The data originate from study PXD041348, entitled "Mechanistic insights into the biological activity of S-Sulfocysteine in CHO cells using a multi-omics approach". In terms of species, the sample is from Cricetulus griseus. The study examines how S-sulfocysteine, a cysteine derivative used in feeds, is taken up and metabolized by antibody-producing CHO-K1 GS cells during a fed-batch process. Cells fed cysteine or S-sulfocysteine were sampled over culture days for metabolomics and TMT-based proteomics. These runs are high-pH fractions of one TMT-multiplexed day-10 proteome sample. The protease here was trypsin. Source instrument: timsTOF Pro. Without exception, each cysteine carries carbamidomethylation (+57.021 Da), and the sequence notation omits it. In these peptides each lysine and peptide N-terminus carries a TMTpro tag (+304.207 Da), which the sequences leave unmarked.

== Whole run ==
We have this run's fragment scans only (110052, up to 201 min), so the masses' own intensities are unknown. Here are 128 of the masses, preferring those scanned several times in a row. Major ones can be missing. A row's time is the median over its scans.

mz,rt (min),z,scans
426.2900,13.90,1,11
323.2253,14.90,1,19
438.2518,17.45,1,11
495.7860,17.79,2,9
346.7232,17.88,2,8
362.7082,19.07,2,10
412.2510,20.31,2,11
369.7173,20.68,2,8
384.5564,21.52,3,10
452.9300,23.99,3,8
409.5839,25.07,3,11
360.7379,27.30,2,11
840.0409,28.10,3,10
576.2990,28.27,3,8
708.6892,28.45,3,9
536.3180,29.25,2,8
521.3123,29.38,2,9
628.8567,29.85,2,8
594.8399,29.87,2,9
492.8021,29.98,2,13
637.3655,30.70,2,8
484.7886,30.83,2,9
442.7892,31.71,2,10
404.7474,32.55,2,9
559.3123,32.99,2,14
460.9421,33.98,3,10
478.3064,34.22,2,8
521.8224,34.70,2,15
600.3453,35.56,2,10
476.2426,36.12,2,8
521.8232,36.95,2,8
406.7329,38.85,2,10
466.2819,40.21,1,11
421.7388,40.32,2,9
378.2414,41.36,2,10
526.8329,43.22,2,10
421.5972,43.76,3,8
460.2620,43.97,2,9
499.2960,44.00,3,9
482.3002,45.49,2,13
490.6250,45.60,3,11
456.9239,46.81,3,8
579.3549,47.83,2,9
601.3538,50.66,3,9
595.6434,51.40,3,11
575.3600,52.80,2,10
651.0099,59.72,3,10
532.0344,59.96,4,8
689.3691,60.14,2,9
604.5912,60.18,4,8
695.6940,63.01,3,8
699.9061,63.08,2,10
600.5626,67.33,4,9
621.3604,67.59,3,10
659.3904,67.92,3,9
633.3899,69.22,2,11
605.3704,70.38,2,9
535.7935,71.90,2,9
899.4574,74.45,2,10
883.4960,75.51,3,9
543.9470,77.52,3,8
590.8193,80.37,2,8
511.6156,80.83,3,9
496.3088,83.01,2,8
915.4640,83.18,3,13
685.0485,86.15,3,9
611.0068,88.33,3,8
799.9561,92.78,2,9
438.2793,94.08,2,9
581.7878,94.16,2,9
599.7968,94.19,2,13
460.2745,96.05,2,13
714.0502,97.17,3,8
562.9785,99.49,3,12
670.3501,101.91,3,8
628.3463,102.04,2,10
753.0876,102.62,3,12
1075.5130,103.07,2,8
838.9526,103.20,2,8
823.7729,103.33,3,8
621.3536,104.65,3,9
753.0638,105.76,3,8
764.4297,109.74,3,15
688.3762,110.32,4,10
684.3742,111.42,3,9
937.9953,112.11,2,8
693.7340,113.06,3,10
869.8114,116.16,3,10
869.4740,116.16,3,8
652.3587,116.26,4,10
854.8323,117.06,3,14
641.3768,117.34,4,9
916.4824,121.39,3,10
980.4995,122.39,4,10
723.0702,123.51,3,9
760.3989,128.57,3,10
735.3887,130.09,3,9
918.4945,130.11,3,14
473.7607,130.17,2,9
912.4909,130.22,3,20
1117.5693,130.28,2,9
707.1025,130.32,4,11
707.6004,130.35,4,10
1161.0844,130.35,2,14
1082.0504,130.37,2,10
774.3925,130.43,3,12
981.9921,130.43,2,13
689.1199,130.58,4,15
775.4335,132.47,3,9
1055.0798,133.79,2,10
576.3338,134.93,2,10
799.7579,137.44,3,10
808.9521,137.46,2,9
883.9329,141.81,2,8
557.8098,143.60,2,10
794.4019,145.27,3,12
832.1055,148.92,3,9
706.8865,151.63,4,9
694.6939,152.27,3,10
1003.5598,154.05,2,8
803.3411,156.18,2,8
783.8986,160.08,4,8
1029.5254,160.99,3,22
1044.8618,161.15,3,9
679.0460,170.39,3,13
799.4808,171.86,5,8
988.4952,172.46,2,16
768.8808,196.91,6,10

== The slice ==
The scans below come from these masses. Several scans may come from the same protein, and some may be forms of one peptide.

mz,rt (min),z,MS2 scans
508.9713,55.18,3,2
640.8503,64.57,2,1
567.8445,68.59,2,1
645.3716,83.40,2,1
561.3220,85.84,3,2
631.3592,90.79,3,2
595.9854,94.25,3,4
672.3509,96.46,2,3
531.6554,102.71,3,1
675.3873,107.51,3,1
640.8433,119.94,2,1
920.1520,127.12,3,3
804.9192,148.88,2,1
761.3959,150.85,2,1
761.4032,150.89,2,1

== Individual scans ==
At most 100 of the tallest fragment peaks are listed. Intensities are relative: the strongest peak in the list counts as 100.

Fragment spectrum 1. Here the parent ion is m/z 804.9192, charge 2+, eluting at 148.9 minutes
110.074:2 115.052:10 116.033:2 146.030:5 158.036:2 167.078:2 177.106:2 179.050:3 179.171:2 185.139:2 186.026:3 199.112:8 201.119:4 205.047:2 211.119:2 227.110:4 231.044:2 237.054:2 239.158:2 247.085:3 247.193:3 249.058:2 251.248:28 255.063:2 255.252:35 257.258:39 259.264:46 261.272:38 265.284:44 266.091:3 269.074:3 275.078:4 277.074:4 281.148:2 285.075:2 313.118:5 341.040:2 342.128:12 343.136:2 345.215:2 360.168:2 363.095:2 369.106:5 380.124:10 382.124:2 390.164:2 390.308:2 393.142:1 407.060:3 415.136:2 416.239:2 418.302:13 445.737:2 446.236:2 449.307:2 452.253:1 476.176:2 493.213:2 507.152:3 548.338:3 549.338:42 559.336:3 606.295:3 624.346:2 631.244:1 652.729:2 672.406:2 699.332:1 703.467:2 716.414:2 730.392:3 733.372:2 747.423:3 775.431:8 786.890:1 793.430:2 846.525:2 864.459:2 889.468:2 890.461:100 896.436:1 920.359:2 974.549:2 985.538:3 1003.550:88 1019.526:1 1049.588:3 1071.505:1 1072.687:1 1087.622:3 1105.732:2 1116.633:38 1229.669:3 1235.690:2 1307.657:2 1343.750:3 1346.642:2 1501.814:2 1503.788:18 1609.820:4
Identified fragments: internal PED (342.128); y3-NH3 (363.095); y3 (380.124); a1 (390.308); b1 (418.302); y4-NH3 (476.176); y4 (493.213); b2 (549.338); y5 (606.295); b4 (775.431); b5 (890.461); b6-H2O (985.538); b6 (1003.550); b7 (1116.633); b9 (1343.750); b10 (1503.788)
Proposed peptides:
  IMPEDIIINCS (almost certain, 99%)
From: DNA topoisomerase 1 (TOP1, Q07050)

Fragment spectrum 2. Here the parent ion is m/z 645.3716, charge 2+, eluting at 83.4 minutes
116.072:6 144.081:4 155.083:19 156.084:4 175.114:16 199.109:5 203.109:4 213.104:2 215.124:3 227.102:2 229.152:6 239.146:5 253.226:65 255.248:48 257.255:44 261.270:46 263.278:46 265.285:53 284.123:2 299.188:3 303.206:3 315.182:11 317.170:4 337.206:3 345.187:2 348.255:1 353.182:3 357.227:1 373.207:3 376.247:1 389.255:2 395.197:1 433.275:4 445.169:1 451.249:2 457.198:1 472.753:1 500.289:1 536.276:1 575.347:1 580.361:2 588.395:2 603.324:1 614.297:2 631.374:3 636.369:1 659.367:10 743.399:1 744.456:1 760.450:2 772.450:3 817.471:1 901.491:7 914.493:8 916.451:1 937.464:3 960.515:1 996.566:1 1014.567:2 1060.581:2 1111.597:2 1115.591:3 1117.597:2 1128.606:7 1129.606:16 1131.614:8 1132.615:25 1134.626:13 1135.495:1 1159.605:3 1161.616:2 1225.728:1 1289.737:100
Identified fragments: a1 (348.255); b1 (376.247); y3 (389.255); b2 (433.275); y4-H2O (500.289); y5 (631.374); parent-H2O++ (636.369); b4 (659.367); y6-NH3 (743.399); a5 (744.456); b5 (772.450); b6 (901.491); y8 (914.493); b7-H2O (996.566); b7 (1014.567); parent (1289.737)
Proposed peptides:
  AGPELELTR (highly likely, 90%)
From: Conserved oligomeric Golgi complex subunit 7 (Cog7, A0A8C2N0L6)

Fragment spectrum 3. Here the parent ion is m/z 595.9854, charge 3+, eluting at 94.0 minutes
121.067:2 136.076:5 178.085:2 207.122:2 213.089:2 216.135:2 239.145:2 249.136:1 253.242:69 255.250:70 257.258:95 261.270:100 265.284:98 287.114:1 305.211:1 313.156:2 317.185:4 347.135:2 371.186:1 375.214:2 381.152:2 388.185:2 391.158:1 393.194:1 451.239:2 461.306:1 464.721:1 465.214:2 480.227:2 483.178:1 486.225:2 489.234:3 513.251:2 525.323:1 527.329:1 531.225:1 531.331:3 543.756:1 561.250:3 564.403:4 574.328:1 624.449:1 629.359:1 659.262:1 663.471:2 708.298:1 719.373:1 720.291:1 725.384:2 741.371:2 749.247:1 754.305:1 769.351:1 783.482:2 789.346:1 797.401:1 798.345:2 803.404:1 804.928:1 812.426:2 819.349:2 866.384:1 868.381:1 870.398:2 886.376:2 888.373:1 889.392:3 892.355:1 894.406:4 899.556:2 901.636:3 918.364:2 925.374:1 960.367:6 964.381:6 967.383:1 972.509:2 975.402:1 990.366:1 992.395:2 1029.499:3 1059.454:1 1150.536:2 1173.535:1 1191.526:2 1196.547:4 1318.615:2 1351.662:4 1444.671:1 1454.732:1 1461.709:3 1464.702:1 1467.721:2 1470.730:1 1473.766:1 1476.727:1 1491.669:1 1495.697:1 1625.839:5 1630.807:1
Identified fragments: no assignments
Proposed peptides: none found

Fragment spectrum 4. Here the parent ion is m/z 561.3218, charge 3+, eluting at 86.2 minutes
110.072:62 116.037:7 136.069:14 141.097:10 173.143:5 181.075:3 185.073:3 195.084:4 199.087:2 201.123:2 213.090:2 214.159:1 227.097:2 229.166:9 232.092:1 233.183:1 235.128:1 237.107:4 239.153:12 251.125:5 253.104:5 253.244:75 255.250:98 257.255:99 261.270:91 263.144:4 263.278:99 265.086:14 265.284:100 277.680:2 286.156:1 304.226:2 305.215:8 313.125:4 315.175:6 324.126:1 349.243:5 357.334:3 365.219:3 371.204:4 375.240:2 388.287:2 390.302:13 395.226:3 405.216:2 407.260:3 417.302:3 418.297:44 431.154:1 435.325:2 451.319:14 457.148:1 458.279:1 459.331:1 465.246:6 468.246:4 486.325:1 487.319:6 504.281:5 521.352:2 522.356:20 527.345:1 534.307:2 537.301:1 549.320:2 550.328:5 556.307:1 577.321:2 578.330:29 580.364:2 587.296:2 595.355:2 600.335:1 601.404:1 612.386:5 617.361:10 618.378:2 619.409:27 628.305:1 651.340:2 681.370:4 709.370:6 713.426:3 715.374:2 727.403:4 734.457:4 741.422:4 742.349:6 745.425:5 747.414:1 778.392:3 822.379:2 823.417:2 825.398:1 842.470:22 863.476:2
Identified fragments: H immonium (110.072); whole tag (305.215); y3 (375.240); a1 (390.302); b1 (418.297); y4 (504.281); y5-NH3 (600.335); b3 (612.386); y5 (617.361); a4 (713.426); y6-H2O (727.403); b4 (741.422); y6 (745.425); y7 (842.470)
Proposed peptides:
  LHGEVPQIEVTR (almost certain, 99%)
From: LisH domain and HEAT repeat-containing protein (H671_5g14808, A0A061I5P3)

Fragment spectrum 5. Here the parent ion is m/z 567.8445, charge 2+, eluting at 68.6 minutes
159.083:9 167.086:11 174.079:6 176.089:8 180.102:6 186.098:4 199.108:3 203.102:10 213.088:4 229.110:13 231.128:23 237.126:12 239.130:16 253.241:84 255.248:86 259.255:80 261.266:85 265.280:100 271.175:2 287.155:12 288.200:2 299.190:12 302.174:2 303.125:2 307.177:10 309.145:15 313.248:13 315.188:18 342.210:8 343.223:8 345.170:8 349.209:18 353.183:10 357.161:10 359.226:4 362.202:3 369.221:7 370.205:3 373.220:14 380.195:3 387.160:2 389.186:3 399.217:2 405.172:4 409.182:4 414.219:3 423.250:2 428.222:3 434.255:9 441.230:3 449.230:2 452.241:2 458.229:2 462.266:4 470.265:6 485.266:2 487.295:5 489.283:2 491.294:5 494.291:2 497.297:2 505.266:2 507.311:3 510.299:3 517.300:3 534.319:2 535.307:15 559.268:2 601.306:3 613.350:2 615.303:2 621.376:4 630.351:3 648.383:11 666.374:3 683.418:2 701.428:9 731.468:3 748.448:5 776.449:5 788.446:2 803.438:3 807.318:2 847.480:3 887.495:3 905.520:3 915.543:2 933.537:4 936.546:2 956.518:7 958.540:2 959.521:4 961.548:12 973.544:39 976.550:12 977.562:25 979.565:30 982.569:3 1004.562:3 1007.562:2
Identified fragments: y2-NH3 (271.175); y2 (288.200); y3-NH3 (342.210); b1 (434.255); y4-NH3 (470.265); y4 (487.295); a2 (507.311); b2-H2O (517.300); b2 (535.307); b3 (648.383); y6-H2O (683.418); y6 (701.428); a4 (748.448); b4 (776.449); b5 (847.480)
Proposed peptides:
  ETIQALR (highly likely, 90%)
From: LisH domain and HEAT repeat-containing protein (H671_5g14808, A0A061I5P3)

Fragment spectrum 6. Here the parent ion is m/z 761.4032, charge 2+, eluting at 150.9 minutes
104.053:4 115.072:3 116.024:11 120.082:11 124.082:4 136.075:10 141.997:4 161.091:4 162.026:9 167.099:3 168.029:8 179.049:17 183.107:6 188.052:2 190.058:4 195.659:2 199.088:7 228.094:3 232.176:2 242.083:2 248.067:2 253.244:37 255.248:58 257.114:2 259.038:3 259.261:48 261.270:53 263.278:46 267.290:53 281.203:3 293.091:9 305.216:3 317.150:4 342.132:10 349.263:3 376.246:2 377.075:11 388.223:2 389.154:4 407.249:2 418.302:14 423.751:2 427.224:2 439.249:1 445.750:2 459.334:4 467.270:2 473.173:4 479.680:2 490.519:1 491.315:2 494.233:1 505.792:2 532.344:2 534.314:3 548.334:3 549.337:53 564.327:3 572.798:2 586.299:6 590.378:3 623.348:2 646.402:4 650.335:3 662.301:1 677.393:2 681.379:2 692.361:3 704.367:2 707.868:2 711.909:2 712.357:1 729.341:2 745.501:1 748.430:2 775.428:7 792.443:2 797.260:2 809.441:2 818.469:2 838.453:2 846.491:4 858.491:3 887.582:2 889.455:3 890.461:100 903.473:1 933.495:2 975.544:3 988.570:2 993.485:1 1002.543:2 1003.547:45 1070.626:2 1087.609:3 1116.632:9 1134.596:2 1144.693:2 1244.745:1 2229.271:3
Against scan 1, the neutral mass is about 87.03 Da lighter. Shared peaks include scan 1's b1, b2, b4, b5, b6 and b7. Moved by the same mass: that scan's y3 to 293.091 (y2 here).
Identified fragments: M immonium (104.053); y1 (179.049); y2 (293.091); whole tag (305.216); internal PED (342.132); y3-NH3 (389.154); b1 (418.302); internal MPED (473.173); b2 (549.337); b3 (646.402); internal PEDIII (681.379); b4 (775.428); b5 (890.461); b6 (1003.547); b7 (1116.632)
Proposed peptides:
  IMPEDIIINC (almost certain, 99%)
From: DNA topoisomerase 1 (TOP1, Q07050)

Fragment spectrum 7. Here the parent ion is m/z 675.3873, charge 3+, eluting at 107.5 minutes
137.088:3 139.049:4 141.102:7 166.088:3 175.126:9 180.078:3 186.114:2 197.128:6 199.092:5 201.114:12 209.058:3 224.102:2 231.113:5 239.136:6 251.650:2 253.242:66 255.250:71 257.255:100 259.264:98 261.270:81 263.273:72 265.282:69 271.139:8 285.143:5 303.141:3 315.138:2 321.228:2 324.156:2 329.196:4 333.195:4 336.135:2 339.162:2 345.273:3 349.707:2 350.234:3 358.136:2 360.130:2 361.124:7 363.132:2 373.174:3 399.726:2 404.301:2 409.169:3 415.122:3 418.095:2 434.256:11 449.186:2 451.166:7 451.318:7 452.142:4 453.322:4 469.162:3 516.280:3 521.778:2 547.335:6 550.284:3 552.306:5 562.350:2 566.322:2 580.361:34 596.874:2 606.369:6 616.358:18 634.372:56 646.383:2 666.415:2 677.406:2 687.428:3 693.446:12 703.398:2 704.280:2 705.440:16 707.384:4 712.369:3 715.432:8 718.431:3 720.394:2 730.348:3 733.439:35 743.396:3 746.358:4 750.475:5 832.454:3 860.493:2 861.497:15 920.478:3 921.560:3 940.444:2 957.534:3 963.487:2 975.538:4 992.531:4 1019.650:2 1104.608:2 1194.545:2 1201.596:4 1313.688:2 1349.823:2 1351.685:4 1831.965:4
Identified fragments: internal NQD (358.136); b1 (434.256); y1 (451.318); b2 (547.335); y2-H2O (562.350); y2 (580.361); b3-H2O (616.358); b3 (634.372); y3 (693.446); a4 (705.440); b4-H2O (715.432); b4 (733.439); b5 (861.497); y5 (921.560); b6-H2O (957.534); b6 (975.538); b8-NH3 (1201.596); b9-H2O (1313.688)
Proposed peptides:
  ELSVQNQDLIEK (almost certain, 99%)
From: Centrosomal protein (H671_2g6460, A0A061IGQ8)

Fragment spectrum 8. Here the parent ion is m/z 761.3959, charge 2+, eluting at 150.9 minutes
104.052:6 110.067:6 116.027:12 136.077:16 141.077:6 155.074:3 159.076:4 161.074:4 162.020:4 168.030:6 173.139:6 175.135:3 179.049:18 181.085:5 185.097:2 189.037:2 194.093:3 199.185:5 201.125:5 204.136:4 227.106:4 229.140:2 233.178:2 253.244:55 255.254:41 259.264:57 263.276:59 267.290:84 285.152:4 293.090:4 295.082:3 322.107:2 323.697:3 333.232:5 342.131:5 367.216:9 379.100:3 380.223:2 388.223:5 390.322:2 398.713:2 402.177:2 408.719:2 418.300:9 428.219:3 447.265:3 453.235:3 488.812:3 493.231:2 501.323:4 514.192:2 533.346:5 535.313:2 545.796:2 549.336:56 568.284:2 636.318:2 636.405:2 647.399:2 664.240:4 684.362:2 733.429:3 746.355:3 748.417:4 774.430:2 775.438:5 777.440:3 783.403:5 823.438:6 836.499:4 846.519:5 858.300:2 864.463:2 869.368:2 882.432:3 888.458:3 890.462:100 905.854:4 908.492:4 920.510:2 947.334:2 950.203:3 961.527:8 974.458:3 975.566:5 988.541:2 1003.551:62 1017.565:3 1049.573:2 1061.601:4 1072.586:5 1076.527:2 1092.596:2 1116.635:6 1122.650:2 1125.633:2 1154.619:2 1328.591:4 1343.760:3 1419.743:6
Same precursor as scan 6 and at about the same time. Recurring here: that scan's b1, b2, b4, b5, b6, b7, y1 and y2.
Identified fragments: M immonium (104.052); y1 (179.049); y2 (293.090); internal PED (342.131); b1 (418.300); b2 (549.336); b4 (775.438); b5 (890.462); b6 (1003.551); b7 (1116.635); b9 (1343.760)
Proposed peptides:
  IMPEDIIINC (highly likely, 90%)
From: DNA topoisomerase 1 (TOP1, Q07050)

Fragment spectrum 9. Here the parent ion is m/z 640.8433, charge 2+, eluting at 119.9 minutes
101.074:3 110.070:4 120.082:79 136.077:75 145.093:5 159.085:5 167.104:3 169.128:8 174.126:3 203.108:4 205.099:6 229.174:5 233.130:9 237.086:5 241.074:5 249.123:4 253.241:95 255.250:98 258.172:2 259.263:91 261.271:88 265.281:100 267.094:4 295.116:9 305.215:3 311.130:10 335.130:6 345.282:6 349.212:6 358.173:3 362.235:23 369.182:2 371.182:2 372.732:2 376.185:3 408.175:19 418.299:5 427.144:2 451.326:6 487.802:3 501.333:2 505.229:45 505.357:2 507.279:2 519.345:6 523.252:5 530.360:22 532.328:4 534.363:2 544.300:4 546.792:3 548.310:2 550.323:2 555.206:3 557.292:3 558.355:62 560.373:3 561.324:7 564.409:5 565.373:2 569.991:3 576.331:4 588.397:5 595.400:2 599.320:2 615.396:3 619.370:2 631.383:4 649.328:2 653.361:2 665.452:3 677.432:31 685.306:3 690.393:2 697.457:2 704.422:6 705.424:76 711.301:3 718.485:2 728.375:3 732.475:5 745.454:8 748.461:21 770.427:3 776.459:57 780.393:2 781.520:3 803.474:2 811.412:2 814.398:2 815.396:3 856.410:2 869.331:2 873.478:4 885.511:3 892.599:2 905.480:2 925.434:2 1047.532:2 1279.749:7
Identified fragments: F immonium (120.082); Y immonium (136.077); whole tag (305.215); internal PPY (358.173); b1 (362.235); y3 (408.175); y4 (505.229); a3 (530.360); b3 (558.355); a4 (677.432); b4 (705.424); a5 (748.461); b5 (776.459)
Proposed peptides:
  GPVFAPPYE (highly likely, 95%)
From: DNA topoisomerase 1 (TOP1, Q07050)

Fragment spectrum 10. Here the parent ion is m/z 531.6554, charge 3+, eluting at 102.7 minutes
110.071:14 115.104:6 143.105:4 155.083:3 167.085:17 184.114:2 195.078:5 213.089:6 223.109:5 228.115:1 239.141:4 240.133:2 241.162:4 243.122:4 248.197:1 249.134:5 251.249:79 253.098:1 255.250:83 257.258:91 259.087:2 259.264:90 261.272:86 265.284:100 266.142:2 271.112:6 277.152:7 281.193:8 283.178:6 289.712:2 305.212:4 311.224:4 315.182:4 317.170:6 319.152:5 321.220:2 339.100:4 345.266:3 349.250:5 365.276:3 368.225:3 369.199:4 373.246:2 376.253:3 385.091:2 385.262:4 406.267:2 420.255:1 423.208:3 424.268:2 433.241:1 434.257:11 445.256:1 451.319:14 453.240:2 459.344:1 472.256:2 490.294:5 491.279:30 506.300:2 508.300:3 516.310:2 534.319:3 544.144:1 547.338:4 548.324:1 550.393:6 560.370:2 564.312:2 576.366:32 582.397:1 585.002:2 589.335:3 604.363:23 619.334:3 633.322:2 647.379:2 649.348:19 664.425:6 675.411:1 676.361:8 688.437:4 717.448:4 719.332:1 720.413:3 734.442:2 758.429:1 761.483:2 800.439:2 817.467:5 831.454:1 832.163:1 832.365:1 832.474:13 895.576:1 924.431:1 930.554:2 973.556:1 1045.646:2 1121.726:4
Identified fragments: whole tag (305.212); a1 (406.267); b1 (434.257); y1 (451.319); b2 (491.279); y2 (550.393); a3 (576.366); b3 (604.363); y3 (664.425); b4 (717.448); y4 (761.483); b5 (832.474)
Proposed peptides:
  EGLLDPNVK (almost certain, 99%)
From: ERI1 exoribonuclease 3 (Eri3, A0A8C2N3C1)

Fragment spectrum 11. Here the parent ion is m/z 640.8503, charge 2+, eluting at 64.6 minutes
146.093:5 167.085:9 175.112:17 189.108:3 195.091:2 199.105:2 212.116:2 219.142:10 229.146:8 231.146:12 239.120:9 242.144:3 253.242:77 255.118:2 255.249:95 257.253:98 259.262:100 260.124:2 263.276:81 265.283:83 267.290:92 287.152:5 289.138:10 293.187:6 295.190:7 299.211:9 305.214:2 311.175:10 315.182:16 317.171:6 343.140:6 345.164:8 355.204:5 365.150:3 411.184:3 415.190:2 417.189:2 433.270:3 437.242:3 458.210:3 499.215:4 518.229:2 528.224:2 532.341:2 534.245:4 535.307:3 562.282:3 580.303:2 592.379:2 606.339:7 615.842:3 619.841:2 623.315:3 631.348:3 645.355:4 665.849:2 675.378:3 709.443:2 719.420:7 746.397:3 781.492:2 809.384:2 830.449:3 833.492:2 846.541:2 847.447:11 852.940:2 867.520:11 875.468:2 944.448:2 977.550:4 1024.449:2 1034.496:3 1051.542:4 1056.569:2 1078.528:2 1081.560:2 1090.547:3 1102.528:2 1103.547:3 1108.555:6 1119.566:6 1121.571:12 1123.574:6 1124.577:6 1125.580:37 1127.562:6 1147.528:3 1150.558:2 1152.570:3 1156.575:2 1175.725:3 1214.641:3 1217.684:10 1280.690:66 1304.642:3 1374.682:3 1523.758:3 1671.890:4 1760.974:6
Identified fragments: y2-NH3 (289.138); whole tag (305.214); y3-NH3 (417.189); b2 (535.307); y4 (562.282); b3 (606.339); b4 (719.420); y6 (746.397); b5-NH3 (830.449); y7 (847.447); parent (1280.690)
Proposed peptides:
  ETALQQMR (highly likely, 90%)
From: Centrosomal protein (H671_2g6460, A0A061IGQ8)

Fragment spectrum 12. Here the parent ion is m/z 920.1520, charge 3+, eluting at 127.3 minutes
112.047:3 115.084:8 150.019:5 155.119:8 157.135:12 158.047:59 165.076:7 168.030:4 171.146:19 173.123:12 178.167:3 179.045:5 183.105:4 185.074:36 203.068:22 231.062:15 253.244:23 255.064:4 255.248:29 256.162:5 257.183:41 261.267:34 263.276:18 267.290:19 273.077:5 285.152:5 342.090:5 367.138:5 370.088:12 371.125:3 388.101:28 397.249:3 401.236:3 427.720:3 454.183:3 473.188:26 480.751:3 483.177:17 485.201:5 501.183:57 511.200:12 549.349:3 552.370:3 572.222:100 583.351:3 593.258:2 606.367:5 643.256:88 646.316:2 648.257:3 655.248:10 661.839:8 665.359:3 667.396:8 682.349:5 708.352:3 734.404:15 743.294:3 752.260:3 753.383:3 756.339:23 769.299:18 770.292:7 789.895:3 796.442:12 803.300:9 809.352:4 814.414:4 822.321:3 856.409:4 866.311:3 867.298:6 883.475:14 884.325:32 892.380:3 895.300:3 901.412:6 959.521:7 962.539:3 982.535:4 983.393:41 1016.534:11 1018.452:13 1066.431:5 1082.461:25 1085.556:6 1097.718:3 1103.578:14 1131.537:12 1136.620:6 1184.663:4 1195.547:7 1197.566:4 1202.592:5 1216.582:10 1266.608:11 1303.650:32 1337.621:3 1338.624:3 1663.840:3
Identified fragments: y2 (552.370); y3 (667.396); b4 (734.404); y4 (796.442); y5 (883.475); b6 (959.521); y6 (982.535); b7 (1016.534); b8-H2O (1085.556); b8 (1103.578); b9-H2O (1216.582); b10-H2O (1303.650); b14 (1663.840)
Proposed peptides:
  TAQEPQGSMSIAASLVSEDTK (highly likely, 90%)
From: LisH domain and HEAT repeat-containing protein (H671_5g14808, A0A061I5P3)

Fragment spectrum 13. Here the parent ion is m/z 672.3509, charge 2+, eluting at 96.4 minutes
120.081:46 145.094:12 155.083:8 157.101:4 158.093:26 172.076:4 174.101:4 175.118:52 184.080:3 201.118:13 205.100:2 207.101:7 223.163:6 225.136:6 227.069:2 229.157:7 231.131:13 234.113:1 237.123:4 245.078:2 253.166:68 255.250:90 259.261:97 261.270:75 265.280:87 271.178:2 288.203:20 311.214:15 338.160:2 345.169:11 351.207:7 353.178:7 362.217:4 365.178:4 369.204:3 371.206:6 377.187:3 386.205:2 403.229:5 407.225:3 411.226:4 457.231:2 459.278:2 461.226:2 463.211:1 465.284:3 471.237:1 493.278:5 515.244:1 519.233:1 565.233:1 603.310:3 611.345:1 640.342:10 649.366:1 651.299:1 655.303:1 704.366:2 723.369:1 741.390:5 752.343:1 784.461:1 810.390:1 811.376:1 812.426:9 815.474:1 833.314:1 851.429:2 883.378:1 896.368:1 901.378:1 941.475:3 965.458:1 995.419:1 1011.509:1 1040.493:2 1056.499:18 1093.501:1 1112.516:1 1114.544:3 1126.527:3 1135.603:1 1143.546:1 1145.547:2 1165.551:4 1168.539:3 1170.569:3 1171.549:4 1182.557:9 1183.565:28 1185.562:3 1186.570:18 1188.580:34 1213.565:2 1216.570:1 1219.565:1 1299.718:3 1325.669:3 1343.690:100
Identified fragments: F immonium (120.081); y1-NH3 (158.093); y1 (175.118); y2-NH3 (271.178); y2 (288.203); y3-NH3 (386.205); y3 (403.229); a2 (465.284); b2 (493.278); y4-NH3 (515.244); y5 (603.310); b3 (640.342); y6 (704.366); b4-H2O (723.369); b4 (741.390); b5 (812.426); y7 (851.429); b6 (941.475); y8-NH3 (965.458); b7 (1056.499); parent (1343.690)
Proposed peptides:
  GMFTAEDLR (almost certain, 99%)
From: V-type proton ATPase subunit F (Atp6v1f, G3GZ95)

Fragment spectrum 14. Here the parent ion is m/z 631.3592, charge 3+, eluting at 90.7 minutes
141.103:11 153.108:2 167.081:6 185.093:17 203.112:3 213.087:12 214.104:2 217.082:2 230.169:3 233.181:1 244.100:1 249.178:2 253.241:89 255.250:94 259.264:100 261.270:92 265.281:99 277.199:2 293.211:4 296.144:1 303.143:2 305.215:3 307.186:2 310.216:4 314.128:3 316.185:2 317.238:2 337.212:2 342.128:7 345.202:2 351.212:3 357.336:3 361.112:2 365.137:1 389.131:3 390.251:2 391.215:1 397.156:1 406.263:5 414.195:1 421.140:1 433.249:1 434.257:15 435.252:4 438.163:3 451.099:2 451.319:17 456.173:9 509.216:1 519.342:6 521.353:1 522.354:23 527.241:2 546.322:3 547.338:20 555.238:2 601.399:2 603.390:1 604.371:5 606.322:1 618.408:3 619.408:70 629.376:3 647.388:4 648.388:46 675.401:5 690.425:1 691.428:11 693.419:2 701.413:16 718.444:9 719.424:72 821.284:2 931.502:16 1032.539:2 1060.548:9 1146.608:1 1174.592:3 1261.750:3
Identified fragments: whole tag (305.215); internal PDE (342.128); a1 (406.263); b1 (434.257); y1 (451.319); internal PDEN (456.173); a2 (519.342); y2 (522.354); b2 (547.338); internal PDENV (555.238); y3-H2O (601.399); y3 (619.408); b3 (648.388); a4 (691.428); b4-H2O (701.413); b4 (719.424); b6 (931.502); b7 (1060.548); b8 (1174.592)
Proposed peptides:
  ELTAPDENVPAK (almost certain, 99%)
From: DNA topoisomerase 1 (TOP1, Q07050)

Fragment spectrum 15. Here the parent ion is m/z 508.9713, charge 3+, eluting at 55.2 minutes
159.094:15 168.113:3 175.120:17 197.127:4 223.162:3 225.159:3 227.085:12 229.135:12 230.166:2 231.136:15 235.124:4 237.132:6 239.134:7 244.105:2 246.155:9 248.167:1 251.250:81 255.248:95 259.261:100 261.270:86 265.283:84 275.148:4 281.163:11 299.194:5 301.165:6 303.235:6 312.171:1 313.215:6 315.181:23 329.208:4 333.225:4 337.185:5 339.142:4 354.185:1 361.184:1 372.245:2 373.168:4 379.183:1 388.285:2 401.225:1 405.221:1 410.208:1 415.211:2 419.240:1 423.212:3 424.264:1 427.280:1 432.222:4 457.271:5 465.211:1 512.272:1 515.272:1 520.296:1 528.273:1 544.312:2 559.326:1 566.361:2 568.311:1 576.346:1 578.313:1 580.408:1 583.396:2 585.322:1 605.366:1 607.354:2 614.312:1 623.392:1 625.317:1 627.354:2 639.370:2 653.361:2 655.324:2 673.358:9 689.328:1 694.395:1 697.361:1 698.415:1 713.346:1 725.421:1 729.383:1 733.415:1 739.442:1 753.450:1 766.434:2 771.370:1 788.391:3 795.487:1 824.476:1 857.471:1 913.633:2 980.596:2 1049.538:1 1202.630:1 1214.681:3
Identified fragments: y1 (175.120); y2 (246.155); y6++ (337.185); y3 (361.184); y4 (432.222); y5-NH3 (528.273); y6 (673.358); y7-NH3 (771.370); y7 (788.391); b3 (980.596)
Proposed peptides:
  KDQLADAR (highly likely, 90%)
From: DNA topoisomerase 1 (TOP1, Q07050)

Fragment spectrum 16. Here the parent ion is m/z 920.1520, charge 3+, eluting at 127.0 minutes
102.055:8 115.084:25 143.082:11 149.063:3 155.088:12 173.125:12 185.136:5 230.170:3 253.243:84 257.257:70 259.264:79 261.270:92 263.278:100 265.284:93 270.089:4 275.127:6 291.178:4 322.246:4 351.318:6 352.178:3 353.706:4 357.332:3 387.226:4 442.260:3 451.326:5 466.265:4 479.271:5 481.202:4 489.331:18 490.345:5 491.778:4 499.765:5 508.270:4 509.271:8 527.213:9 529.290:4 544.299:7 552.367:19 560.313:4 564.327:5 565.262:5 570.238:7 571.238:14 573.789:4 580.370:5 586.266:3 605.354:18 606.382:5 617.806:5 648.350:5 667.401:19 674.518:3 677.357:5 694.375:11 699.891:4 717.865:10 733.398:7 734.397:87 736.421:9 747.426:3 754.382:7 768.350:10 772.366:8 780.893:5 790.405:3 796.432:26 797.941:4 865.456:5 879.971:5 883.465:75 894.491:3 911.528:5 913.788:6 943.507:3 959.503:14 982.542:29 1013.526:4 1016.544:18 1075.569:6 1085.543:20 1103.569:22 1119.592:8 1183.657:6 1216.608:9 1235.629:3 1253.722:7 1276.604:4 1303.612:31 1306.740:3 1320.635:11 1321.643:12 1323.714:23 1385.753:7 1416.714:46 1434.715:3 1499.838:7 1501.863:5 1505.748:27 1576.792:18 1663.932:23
Same precursor as scan 12 and at about the same time. Shared peaks include that scan's b6, b7, b8, y2, y3, y4, y5 and y6.
Identified fragments: E immonium (102.055); internal SLVS (387.226); y1 (451.326); y6++ (491.778); y2 (552.367); b3 (605.354); y3 (667.401); b4 (734.397); y4 (796.432); y5-H2O (865.456); y5 (883.465); b6 (959.503); y6 (982.542); b7 (1016.544); a8 (1075.569); b8-H2O (1085.543); b8 (1103.569); b9-H2O (1216.608); b10-H2O (1303.612); y10-H2O (1306.740); b10 (1321.643); b11-H2O (1416.714); b11 (1434.715); b12 (1505.748); b13 (1576.792)
Proposed peptides:
  TAQEPQGSMSIAASLVSEDTK (almost certain, 99%)
From: LisH domain and HEAT repeat-containing protein (H671_5g14808, A0A061I5P3)

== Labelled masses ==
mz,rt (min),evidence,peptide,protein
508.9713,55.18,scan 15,KDQLADAR,TOP1
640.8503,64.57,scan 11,ETALQQMR,Centrosomal protein (A0A061IGQ8)
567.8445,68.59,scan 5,ETIQALR,LisH domain and HEAT repeat-containing protein (A0A061I5P3)
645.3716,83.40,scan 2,AGPELELTR,Cog7
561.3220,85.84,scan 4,LHGEVPQIEVTR,LisH domain and HEAT repeat-containing protein (A0A061I5P3)
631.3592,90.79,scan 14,ELTAPDENVPAK,TOP1
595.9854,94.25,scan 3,not assigned,-
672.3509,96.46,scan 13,GMFTAEDLR,Atp6v1f
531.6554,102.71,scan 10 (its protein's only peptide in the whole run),EGLLDPNVK,Eri3 (rests on one peptide)
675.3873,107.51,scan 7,ELSVQNQDLIEK,Centrosomal protein (A0A061IGQ8)
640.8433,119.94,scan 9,GPVFAPPYE,TOP1
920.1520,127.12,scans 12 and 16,TAQEPQGSMSIAASLVSEDTK,LisH domain and HEAT repeat-containing protein (A0A061I5P3)
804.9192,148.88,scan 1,IMPEDIIINCS,TOP1
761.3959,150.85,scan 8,IMPEDIIINC,TOP1
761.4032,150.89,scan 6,IMPEDIIINC,TOP1

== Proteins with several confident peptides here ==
- Scans 1, 6, 8, 9, 14 and 15: 5 peptides of DNA topoisomerase 1 (TOP1, Q07050). These scans cover residues 226-234, 379-389, 606-617 and 657-664 of its 767 residues.
- Scans 4, 5, 12 and 16: 3 peptides of LisH domain and HEAT repeat-containing protein (H671_5g14808, A0A061I5P3). These scans cover residues 216-222, 804-815 and 1233-1253 of its 1278 residues.
- Scans 7 and 11: 2 peptides of Centrosomal protein (H671_2g6460, A0A061IGQ8). These scans cover residues 645-652 and 657-668 of its 785 residues.